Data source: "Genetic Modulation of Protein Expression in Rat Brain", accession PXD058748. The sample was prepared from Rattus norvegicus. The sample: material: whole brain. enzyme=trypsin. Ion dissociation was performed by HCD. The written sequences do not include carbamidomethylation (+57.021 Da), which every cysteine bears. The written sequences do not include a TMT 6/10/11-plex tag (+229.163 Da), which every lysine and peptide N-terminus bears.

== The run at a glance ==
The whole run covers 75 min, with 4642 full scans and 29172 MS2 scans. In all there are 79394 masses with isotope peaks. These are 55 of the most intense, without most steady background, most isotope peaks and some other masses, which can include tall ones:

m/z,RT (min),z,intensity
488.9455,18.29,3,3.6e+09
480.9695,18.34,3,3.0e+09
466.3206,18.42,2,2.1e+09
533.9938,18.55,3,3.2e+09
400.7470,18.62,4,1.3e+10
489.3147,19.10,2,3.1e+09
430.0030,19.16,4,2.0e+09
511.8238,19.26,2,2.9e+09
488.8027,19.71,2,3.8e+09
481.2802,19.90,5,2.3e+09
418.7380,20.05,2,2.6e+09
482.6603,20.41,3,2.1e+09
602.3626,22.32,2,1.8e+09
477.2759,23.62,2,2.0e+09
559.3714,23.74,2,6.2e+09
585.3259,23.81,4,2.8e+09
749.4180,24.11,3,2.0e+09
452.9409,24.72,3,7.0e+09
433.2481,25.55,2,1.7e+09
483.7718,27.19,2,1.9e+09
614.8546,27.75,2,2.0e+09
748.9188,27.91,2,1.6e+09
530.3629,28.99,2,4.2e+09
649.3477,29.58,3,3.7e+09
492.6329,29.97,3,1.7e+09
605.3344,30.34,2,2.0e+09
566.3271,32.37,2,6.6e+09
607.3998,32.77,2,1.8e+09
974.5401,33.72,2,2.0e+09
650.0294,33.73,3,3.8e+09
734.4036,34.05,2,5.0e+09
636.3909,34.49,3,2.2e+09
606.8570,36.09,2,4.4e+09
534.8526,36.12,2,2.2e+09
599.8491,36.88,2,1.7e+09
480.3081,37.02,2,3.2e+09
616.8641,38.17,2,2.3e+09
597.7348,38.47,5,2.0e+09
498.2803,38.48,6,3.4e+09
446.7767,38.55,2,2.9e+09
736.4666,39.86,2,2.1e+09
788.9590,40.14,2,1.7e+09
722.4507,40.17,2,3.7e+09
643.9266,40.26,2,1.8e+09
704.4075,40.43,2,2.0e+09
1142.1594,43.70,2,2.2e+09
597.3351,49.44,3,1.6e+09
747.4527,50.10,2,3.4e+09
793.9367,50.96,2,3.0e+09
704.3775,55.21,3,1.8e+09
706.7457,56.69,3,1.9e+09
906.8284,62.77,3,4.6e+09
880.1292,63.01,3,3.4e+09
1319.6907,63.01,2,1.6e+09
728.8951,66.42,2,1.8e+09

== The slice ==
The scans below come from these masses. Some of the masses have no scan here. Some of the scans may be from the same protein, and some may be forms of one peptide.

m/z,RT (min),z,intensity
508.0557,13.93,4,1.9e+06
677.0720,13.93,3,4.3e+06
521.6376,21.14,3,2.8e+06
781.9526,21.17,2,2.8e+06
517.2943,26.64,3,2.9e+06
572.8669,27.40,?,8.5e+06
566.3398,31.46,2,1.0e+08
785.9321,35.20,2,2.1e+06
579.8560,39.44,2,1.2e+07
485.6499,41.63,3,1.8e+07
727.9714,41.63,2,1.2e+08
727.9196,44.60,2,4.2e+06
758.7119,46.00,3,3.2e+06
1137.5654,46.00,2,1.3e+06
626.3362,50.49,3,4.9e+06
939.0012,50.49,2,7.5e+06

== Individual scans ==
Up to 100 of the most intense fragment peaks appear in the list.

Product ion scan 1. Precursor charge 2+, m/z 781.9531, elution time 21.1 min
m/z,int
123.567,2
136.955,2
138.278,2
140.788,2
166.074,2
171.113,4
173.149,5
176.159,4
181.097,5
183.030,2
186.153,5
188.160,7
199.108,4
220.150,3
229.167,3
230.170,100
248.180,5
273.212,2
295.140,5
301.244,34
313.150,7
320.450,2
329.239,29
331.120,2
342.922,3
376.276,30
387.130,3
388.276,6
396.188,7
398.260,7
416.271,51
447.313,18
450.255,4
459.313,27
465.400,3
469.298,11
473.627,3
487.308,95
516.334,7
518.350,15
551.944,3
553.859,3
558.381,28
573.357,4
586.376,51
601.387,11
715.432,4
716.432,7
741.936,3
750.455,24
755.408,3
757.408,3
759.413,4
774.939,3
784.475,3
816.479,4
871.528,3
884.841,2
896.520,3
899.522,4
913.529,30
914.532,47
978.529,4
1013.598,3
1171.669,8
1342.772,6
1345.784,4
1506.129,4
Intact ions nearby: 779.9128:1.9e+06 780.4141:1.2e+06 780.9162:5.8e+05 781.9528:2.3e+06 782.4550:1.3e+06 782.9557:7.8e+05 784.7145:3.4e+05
Ions assigned: 171.113 = int(AV); 181.097 = int(PT-H2O); 199.108 = int(PT); 230.170 = tag ion; 295.140 = int(PTN-H2O); 301.244 = a_1; 313.150 = int(PTN); 329.239 = b_1; 376.276 = y_1; 388.276 = a_2; 398.260 = b_2-H2O; 416.271 = b_2; 447.313 = y_2; 459.313 = a_3; 469.298 = b_3-H2O; 487.308 = b_3; 518.350 = y_3; 558.381 = a_4; 586.376 = b_4; 601.387 = y_4-CH4SO; 715.432 = y_5-CH4SO; 784.475 = b_6; 816.479 = y_6-CH4SO; 913.529 = y_7-CH4SO
Potential peptides: {"VSAVPTNM(ox)AAK": "firm, 99%"}

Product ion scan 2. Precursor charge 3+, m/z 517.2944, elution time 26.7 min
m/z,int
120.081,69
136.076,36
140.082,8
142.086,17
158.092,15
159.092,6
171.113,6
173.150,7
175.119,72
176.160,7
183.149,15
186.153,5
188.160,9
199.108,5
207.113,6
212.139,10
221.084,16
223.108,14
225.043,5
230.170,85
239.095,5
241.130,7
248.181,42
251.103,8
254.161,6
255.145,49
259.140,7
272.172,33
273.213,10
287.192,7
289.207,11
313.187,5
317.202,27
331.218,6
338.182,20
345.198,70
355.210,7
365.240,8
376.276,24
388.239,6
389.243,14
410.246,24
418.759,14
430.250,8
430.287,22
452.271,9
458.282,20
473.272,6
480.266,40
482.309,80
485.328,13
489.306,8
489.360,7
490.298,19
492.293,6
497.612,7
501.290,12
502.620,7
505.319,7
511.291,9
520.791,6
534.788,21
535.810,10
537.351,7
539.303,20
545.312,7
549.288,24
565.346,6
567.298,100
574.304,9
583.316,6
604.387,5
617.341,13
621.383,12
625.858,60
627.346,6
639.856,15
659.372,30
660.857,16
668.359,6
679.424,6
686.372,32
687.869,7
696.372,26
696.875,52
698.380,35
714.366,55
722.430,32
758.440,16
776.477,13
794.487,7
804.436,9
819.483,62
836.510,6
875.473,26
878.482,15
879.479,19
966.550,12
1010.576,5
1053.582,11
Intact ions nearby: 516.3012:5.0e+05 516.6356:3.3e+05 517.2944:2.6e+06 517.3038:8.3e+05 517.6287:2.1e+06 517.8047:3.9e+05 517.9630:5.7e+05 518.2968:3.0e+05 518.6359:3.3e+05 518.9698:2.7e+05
Ions assigned: 120.081 = Imm-F; 136.076 = Imm-Y; 158.092 = y_1-NH3; 171.113 = int(PT-CO); 175.119 = y_1; 199.108 = int(PT); 223.108 = int(YS-CO); 230.170 = tag ion; 251.103 = int(YS); 254.161 = y_2-H2O; 255.145 = y_2-NH3; 272.172 = y_2; 289.207 = a_1; 317.202 = b_1; 355.210 = int(PTR); 410.246 = y_7-NH3 2+; 418.759 = y_7 2+; 452.271 = a_2; 480.266 = b_2; 482.309 = y_4; 492.293 = y_8 2+; 511.291 = parent-H2O 3+; 534.788 = b_7 2+; 535.810 = y_9 2+; 539.303 = a_3; 549.288 = b_3-H2O; 565.346 = int(PTRPI); 567.298 = b_3; 574.304 = b_8-H2O 2+; 583.316 = b_8 2+; 617.341 = y_10 2+; 621.383 = y_5-NH3; 639.856 = b_9 2+; 686.372 = a_4; 714.366 = b_4; 722.430 = y_6-NH3; 819.483 = y_7-NH3; 836.510 = y_7; 966.550 = y_8-NH3; 1053.582 = y_9-NH3
Potential peptides: {"SYSFPTRPIPR": "firm, 99%"}

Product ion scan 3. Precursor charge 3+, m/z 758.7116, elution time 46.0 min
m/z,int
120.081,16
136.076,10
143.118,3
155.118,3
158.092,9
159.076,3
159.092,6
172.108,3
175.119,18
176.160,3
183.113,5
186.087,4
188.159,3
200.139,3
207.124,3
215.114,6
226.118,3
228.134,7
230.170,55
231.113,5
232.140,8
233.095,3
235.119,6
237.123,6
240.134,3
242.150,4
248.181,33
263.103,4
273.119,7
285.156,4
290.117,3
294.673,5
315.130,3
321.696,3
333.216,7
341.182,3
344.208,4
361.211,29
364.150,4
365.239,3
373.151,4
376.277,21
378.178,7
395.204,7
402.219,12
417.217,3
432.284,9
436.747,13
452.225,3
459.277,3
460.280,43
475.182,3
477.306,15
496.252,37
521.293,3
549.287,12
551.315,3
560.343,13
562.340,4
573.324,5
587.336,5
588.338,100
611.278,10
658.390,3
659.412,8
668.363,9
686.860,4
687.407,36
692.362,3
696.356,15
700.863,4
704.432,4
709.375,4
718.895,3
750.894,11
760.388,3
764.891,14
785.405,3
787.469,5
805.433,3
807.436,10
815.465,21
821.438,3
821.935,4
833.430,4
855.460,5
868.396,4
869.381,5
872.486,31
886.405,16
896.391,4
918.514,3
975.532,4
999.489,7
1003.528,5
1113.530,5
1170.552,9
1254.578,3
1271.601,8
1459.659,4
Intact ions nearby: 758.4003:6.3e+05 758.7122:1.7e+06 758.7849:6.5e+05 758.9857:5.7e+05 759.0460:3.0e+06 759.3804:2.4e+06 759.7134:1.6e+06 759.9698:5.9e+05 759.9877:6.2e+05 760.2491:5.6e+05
Ions assigned: 120.081 = Imm-F; 136.076 = Imm-Y; 158.092 = y_1-NH3; 159.076 = int(TG); 175.119 = y_1; 186.087 = int(QG); 200.139 = int(VQ-CO); 215.114 = y_2-NH3; 228.134 = int(VQ); 230.170 = tag ion; 232.140 = y_2; 233.095 = int(MT); 242.150 = int(IQ); 263.103 = int(FD); 273.119 = int(TGN); 285.156 = int(VQG); 290.117 = int(GMT); 333.216 = a_1; 361.211 = b_1; 364.150 = int(FDT); 378.178 = y_3-NH3; 395.204 = y_3; 432.284 = a_2; 460.280 = b_2; 496.252 = y_4; 560.343 = a_3; 588.338 = b_3; 611.278 = y_5; 659.412 = a_4; 687.407 = b_4; 787.469 = a_5; 815.465 = b_5; 855.460 = b_6-NH3; 868.396 = y_7-H2O; 869.381 = y_7-NH3; 872.486 = b_6; 886.405 = y_7; 975.532 = a_7; 999.489 = y_8; 1003.528 = b_7; 1113.530 = y_9; 1170.552 = y_10; 1254.578 = y_11-NH3; 1271.601 = y_11; 1459.659 = y_13
Potential peptides: {"MVQVQGMTGNIQFDTYGR": "firm, 99%"}

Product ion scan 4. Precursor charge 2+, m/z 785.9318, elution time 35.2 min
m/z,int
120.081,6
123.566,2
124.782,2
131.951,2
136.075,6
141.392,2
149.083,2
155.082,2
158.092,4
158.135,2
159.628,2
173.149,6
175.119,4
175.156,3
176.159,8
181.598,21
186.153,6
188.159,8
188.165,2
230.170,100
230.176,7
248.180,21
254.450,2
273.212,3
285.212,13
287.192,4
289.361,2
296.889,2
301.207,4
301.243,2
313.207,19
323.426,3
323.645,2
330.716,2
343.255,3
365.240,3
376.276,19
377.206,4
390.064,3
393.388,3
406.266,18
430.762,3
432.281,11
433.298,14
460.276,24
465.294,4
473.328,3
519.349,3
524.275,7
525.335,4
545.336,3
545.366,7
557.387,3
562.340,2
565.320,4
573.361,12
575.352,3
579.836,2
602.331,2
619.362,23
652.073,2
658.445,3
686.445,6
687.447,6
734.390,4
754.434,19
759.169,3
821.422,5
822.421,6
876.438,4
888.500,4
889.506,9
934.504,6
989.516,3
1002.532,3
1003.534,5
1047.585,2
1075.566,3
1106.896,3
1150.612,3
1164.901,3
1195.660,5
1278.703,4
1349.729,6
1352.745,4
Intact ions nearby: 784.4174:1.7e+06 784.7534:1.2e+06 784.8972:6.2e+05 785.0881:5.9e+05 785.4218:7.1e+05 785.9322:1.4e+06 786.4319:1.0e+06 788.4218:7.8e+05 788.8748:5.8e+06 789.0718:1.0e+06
Ions assigned: 120.081 = Imm-F; 230.170 = tag ion; 376.276 = y_1; 377.206 = b_1; 433.298 = y_2; 460.276 = b_2-CH4SO; 524.275 = b_2; 562.340 = y_3; 573.361 = b_3-CH4SO; 602.331 = y_4-NH3; 619.362 = y_4; 686.445 = b_4-CH4SO; 734.390 = y_5; 821.422 = y_6; 888.500 = b_6-CH4SO; 934.504 = y_7; 1047.585 = y_8
Potential peptides: {"M(ox)FILSDGEGK": "firm, 99%"}

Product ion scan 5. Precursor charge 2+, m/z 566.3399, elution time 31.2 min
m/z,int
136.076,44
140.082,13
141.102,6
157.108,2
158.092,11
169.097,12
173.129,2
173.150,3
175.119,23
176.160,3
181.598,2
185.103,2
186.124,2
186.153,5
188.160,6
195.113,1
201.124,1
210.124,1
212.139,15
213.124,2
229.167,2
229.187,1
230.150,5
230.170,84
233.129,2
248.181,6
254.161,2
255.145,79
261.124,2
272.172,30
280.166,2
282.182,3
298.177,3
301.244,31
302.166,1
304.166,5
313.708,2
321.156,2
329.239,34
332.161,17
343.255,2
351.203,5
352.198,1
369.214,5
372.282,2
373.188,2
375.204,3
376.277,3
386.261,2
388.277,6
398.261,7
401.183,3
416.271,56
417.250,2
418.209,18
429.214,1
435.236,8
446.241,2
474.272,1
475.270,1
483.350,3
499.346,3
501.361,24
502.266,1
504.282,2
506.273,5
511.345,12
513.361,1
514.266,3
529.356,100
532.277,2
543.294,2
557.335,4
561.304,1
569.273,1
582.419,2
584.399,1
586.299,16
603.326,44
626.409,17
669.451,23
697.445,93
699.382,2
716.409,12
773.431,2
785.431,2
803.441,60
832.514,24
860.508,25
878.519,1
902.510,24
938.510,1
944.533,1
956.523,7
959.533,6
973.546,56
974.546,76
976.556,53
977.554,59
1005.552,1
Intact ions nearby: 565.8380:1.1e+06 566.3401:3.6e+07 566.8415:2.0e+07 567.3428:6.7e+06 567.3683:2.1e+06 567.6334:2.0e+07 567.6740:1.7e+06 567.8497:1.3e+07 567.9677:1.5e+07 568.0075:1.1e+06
Ions assigned: 136.076 = Imm-Y; 141.102 = int(PA-CO); 157.108 = y_1-H2O; 158.092 = y_1-NH3; 169.097 = int(PA); 173.129 = int(SL-CO); 175.119 = y_1; 201.124 = int(SL); 230.170 = tag ion; 233.129 = int(YP-CO); 254.161 = y_2-H2O; 255.145 = y_2-NH3; 261.124 = int(YP); 272.172 = y_2; 280.166 = int(SLP-H2O); 282.182 = int(LPA); 298.177 = int(SLP); 301.244 = a_1; 302.166 = y_5 2+; 329.239 = b_1; 332.161 = int(PAY); 369.214 = int(SLPA); 388.277 = a_2; 398.261 = b_2-H2O; 416.271 = b_2; 418.209 = y_3-NH3; 429.214 = int(PAYP); 435.236 = y_3; 501.361 = a_3; 506.273 = y_4; 511.345 = b_3-H2O; 529.356 = b_3; 557.335 = parent-H2O 2+; 586.299 = y_5-NH3; 603.326 = y_5; 626.409 = b_4; 669.451 = a_5; 697.445 = b_5; 699.382 = y_6-NH3; 716.409 = y_6; 785.431 = y_7-H2O; 803.441 = y_7; 832.514 = a_6; 860.508 = b_6
Potential peptides: {"VSLPAYPR": "firm, 99%"}

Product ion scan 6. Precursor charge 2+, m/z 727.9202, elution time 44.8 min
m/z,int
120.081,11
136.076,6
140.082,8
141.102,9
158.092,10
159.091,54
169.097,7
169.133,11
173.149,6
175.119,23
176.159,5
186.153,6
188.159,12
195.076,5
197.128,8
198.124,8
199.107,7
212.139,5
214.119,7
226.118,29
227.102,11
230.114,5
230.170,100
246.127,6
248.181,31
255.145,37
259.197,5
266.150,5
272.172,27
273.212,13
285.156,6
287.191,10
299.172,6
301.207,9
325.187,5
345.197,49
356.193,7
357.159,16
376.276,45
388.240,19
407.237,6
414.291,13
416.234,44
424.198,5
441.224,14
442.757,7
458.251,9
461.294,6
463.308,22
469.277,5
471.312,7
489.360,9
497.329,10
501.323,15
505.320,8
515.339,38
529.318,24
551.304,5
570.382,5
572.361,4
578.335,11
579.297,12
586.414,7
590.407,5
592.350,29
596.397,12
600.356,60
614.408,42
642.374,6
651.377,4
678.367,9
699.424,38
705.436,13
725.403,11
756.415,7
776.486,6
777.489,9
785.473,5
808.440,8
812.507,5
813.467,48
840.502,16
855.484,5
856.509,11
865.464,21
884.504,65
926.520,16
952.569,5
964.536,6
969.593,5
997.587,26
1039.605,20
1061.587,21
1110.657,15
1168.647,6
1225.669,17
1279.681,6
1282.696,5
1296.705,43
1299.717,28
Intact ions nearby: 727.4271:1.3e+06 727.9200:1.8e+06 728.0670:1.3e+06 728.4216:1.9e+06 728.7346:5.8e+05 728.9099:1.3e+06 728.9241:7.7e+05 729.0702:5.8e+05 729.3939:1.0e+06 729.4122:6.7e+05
Ions assigned: 158.092 = y_1-NH3; 159.091 = Imm-W; 175.119 = y_1; 230.170 = tag ion; 255.145 = y_2-NH3; 259.197 = a_1; 272.172 = y_2; 285.156 = int(AVN); 287.191 = b_1; 299.172 = int(NAL); 356.193 = int(AVNA); 388.240 = a_2; 416.234 = b_2; 441.224 = y_3-NH3; 458.251 = y_3; 501.323 = a_3; 529.318 = b_3; 572.361 = a_4; 600.356 = b_4; 642.374 = y_5; 699.424 = b_5; 756.415 = y_6; 785.473 = a_6; 813.467 = b_6; 855.484 = y_7; 856.509 = a_7; 884.504 = b_7; 926.520 = y_8; 969.593 = a_8; 997.587 = b_8; 1039.605 = y_9; 1168.647 = y_10
Potential peptides: {"GEIAVNALWPR": "firm, 99%"}
Likely also present: ALTVPELTQQM(ox)FDSK, charge 3, m/z 728.07; its peaks: 376.276 = y_1; 414.291 = b_2; 463.308 = y_2; 515.339 = b_3; 578.335 = y_3; 614.408 = b_4; 725.403 = y_4; 840.502 = b_6

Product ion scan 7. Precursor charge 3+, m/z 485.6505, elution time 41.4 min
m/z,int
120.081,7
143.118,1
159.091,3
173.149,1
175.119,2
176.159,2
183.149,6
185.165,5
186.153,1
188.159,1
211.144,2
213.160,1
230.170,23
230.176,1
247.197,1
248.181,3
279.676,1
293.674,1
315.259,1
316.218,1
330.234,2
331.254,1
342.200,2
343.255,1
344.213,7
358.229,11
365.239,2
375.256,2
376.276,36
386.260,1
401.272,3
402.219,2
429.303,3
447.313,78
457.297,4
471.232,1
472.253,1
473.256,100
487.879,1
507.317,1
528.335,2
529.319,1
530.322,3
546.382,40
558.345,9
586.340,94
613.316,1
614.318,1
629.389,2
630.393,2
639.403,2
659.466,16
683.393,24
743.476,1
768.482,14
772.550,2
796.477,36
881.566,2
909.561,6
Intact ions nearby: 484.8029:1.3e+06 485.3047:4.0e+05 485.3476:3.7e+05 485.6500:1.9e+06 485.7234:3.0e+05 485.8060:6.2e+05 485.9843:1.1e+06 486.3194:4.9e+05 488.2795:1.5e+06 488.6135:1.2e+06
Ions assigned: 183.149 = int(LP-CO); 185.165 = int(LV-CO); 211.144 = int(LP); 213.160 = int(LV); 230.170 = tag ion; 330.234 = y_4 2+; 358.229 = b_1; 376.276 = y_1; 429.303 = y_2-H2O; 447.313 = y_2; 473.256 = b_2; 546.382 = y_3; 558.345 = a_3; 586.340 = b_3; 659.466 = y_4; 683.393 = b_4; 768.482 = a_5; 772.550 = y_5; 796.477 = b_5; 881.566 = a_6; 909.561 = b_6
Potential peptides: {"QDLPILVAK": "firm, 99%"}

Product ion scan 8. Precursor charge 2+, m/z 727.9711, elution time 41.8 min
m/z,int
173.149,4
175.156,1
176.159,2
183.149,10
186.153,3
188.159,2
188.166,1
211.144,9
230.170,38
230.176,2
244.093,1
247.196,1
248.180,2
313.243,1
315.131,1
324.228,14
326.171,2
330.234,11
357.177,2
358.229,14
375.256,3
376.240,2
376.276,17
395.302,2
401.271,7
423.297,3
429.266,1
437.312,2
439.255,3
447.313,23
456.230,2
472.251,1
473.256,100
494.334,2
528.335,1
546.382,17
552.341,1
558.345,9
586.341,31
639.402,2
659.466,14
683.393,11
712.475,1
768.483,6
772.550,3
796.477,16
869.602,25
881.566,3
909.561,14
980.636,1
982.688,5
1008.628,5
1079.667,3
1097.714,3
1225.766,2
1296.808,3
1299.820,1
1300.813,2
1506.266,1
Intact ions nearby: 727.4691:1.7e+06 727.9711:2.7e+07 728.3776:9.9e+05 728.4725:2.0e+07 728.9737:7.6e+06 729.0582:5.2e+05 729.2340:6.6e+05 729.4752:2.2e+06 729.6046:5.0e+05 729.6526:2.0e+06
The same neutral mass as scan 7, in a different charge state and at about the same time. Shared peaks include scan 7's b_5, b_6, y_1, y_2, y_3, y_4, y_4 2+ and y_5.
Ions assigned: 183.149 = int(LP-CO); 211.144 = int(LP); 230.170 = tag ion; 324.228 = int(LPI); 326.171 = int(DLP); 330.234 = y_4 2+; 358.229 = b_1; 376.276 = y_1; 423.297 = int(PILV); 437.312 = int(LPIL); 439.255 = int(DLPI); 447.313 = y_2; 456.230 = b_2-NH3; 473.256 = b_2; 494.334 = int(PILVA); 546.382 = y_3; 558.345 = a_3; 586.341 = b_3; 659.466 = y_4; 683.393 = b_4; 768.483 = a_5; 772.550 = y_5; 796.477 = b_5; 869.602 = y_6; 881.566 = a_6; 909.561 = b_6; 980.636 = a_7; 982.688 = y_7; 1008.628 = b_7; 1079.667 = b_8; 1097.714 = y_8
Potential peptides: {"QDLPILVAK": "firm, 99%"}

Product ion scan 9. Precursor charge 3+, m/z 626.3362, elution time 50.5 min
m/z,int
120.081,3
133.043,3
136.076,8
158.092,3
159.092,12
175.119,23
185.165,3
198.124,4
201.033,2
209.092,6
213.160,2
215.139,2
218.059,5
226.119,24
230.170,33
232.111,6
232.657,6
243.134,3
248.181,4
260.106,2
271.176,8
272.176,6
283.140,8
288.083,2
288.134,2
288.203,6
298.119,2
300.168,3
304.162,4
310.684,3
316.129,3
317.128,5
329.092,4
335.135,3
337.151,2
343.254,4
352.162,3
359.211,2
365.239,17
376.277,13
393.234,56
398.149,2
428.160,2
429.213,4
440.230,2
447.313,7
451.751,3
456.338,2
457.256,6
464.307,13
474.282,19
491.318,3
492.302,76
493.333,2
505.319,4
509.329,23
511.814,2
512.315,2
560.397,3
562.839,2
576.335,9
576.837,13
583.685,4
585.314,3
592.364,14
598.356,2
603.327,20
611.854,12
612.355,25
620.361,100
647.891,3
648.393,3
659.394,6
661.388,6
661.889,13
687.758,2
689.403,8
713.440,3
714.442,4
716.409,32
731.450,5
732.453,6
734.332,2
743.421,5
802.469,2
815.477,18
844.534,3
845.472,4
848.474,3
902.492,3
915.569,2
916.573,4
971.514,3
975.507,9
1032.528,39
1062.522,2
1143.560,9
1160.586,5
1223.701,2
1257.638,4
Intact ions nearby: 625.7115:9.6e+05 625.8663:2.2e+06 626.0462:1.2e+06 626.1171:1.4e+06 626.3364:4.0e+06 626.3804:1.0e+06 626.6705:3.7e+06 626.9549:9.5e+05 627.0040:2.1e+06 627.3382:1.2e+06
Ions assigned: 133.043 = Imm-C(cam); 136.076 = Imm-Y; 158.092 = y_1-NH3; 159.092 = Imm-W; 175.119 = y_1; 185.165 = int(VL-CO); 198.124 = int(QP-CO); 213.160 = int(VL); 215.139 = int(LE-CO); 218.059 = int(GC); 226.119 = int(QP); 230.170 = tag ion; 232.111 = int(CV-CO); 243.134 = int(LE); 260.106 = int(CV); 271.176 = y_2-NH3; 272.176 = int(WI-CO); 283.140 = int(PQG); 288.134 = int(EW-CO); 288.203 = y_2; 298.119 = int(EW-H2O); 300.168 = int(WI); 316.129 = int(EW); 317.128 = int(GCV); 365.239 = a_1; 393.234 = b_1; 429.213 = int(LEW); 457.256 = y_3-NH3; 464.307 = a_2; 474.282 = y_3; 492.302 = b_2; 585.314 = y_4-H2O; 592.364 = a_3; 603.327 = y_4; 620.361 = b_3; 716.409 = y_5; 815.477 = y_6; 845.472 = b_5; 902.492 = b_6; 975.507 = y_7; 1032.528 = y_8; 1062.522 = b_7; 1160.586 = y_9; 1257.638 = y_10
Potential peptides: {"YVQPQGCVLEWIR": "firm, 99%"}

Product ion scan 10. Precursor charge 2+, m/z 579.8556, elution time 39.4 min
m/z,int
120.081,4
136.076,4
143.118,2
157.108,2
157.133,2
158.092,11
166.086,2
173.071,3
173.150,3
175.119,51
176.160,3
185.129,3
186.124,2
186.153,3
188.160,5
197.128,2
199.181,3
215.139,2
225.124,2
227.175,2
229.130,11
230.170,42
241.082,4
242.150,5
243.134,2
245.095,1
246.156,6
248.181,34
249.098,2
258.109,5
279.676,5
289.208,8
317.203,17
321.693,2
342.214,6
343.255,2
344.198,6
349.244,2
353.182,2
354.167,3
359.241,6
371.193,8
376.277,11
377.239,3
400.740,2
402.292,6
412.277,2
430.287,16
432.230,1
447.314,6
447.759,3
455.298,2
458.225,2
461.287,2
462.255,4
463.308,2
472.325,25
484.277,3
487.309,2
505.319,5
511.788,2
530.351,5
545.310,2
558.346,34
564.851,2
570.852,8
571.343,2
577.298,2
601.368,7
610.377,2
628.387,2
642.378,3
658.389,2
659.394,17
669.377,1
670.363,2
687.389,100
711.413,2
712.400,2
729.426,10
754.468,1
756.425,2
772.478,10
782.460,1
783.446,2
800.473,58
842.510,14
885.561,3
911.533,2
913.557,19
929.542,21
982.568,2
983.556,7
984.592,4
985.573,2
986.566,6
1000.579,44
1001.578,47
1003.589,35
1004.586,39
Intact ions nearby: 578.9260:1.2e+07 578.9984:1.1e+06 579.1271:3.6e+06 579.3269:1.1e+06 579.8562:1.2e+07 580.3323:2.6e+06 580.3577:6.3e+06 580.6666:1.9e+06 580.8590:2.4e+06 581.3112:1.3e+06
Ions assigned: 157.108 = y_1-H2O; 157.133 = int(LA-CO); 158.092 = y_1-NH3; 175.119 = y_1; 185.129 = int(LA); 199.181 = int(LL-CO); 215.139 = int(EL-CO); 225.124 = int(EL-H2O); 227.175 = int(LL); 229.130 = y_2-NH3; 230.170 = tag ion; 242.150 = int(LQ); 243.134 = int(EL); 246.156 = y_2; 258.109 = int(QE); 289.208 = a_1; 317.203 = b_1; 342.214 = y_3-NH3; 353.182 = int(LQE-H2O); 359.241 = y_3; 371.193 = int(LQE); 402.292 = a_2; 412.277 = b_2-H2O; 430.287 = b_2; 455.298 = y_4-NH3; 472.325 = y_4; 484.277 = int(LQEL); 530.351 = a_3; 558.346 = b_3; 570.852 = parent-H2O 2+; 571.343 = parent-NH3 2+; 601.368 = y_5; 659.394 = a_4; 669.377 = b_4-H2O; 670.363 = b_4-NH3; 687.389 = b_4; 711.413 = y_6-H2O; 712.400 = y_6-NH3; 729.426 = y_6; 772.478 = a_5; 782.460 = b_5-H2O; 783.446 = b_5-NH3; 800.473 = b_5; 842.510 = y_7; 885.561 = a_6; 913.557 = b_6; 984.592 = b_7
Potential peptides: {"SLQELLAR": "firm, 99%"}

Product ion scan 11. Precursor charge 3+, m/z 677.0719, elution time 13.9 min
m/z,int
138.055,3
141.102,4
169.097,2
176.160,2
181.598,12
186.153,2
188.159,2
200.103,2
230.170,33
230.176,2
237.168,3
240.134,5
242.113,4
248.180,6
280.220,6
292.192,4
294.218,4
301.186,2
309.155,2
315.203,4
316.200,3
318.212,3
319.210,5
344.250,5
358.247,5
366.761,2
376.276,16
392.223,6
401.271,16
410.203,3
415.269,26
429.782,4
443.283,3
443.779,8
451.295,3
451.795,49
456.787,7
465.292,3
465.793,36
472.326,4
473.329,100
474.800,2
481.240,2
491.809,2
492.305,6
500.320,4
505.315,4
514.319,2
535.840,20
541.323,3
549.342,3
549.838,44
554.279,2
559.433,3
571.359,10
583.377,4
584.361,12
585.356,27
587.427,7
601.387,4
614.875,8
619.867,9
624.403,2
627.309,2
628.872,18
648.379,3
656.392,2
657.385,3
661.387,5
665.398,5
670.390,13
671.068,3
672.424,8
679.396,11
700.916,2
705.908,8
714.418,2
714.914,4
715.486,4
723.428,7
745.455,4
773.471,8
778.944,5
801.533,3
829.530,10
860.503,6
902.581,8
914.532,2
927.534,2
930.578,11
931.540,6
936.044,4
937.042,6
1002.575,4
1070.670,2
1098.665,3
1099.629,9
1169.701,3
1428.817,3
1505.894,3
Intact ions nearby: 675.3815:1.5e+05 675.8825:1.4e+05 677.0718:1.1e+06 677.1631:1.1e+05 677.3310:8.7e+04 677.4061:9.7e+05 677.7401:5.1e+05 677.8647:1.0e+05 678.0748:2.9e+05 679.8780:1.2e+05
Ions assigned: 141.102 = int(PA-CO); 169.097 = int(PA); 200.103 = int(AQ); 230.170 = tag ion; 237.168 = y_2 2+; 240.134 = int(PAA); 294.218 = b_1 2+; 358.247 = b_2 2+; 376.276 = y_1; 415.269 = b_3 2+; 456.787 = b_4-H2O 2+; 465.793 = b_4 2+; 473.329 = y_2; 505.315 = b_5-H2O 2+; 514.319 = b_5 2+; 541.323 = b_6-NH3 2+; 549.838 = b_6 2+; 559.433 = a_1; 583.377 = y_3-H2O; 584.361 = y_3-NH3; 585.356 = b_7 2+; 587.427 = b_1; 601.387 = y_3; 619.867 = b_8-H2O 2+; 628.872 = b_8 2+; 670.390 = b_9-H2O 2+; 671.068 = parent-H2O 3+; 672.424 = y_4; 679.396 = b_9 2+; 705.908 = b_10-H2O 2+; 714.914 = b_10 2+; 715.486 = b_2; 773.471 = y_5; 778.944 = b_11 2+; 801.533 = a_3; 829.530 = b_3; 860.503 = y_6; 902.581 = a_4; 930.578 = b_4; 931.540 = y_7; 1002.575 = y_8; 1070.670 = a_6; 1098.665 = b_6; 1099.629 = y_9; 1169.701 = b_7; 1428.817 = b_10
Potential peptides: {"KQNTPAASTAQPK": "firm, 99%"}

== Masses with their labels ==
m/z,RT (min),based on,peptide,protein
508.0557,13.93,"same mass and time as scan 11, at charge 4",KQNTPAASTAQPK,a variant or close relative of Cc2d1a
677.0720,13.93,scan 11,KQNTPAASTAQPK,a variant or close relative of Cc2d1a
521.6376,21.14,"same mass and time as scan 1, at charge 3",VSAVPTNM(ox)AAK,Zfr
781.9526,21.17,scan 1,VSAVPTNM(ox)AAK,Zfr
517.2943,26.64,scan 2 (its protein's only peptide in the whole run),SYSFPTRPIPR,Hif1an (rests on one peptide)
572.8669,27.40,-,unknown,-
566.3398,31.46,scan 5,VSLPAYPR,Ncan
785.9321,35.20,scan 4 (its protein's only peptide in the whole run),M(ox)FILSDGEGK,Rpa3l1 (rests on one peptide)
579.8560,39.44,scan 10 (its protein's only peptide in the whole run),SLQELLAR,Adgrb2 (rests on one peptide)
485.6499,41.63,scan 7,QDLPILVAK,Ncan
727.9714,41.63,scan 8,QDLPILVAK,Ncan
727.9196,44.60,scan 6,GEIAVNALWPR,Hsdl2
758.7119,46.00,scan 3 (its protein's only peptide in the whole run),MVQVQGMTGNIQFDTYGR,Gria3 (rests on one peptide)
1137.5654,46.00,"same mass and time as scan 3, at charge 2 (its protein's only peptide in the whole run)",MVQVQGMTGNIQFDTYGR,Gria3 (rests on one peptide)
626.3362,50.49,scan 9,YVQPQGCVLEWIR,Plbd2
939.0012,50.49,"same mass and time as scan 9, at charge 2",YVQPQGCVLEWIR,Plbd2

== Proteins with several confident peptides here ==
- Scans 5, 7 and 8: 2 peptides of Neurocan core protein (Ncan, P55067). These scans cover residues 88-96 and 110-117 of its 1257 residues.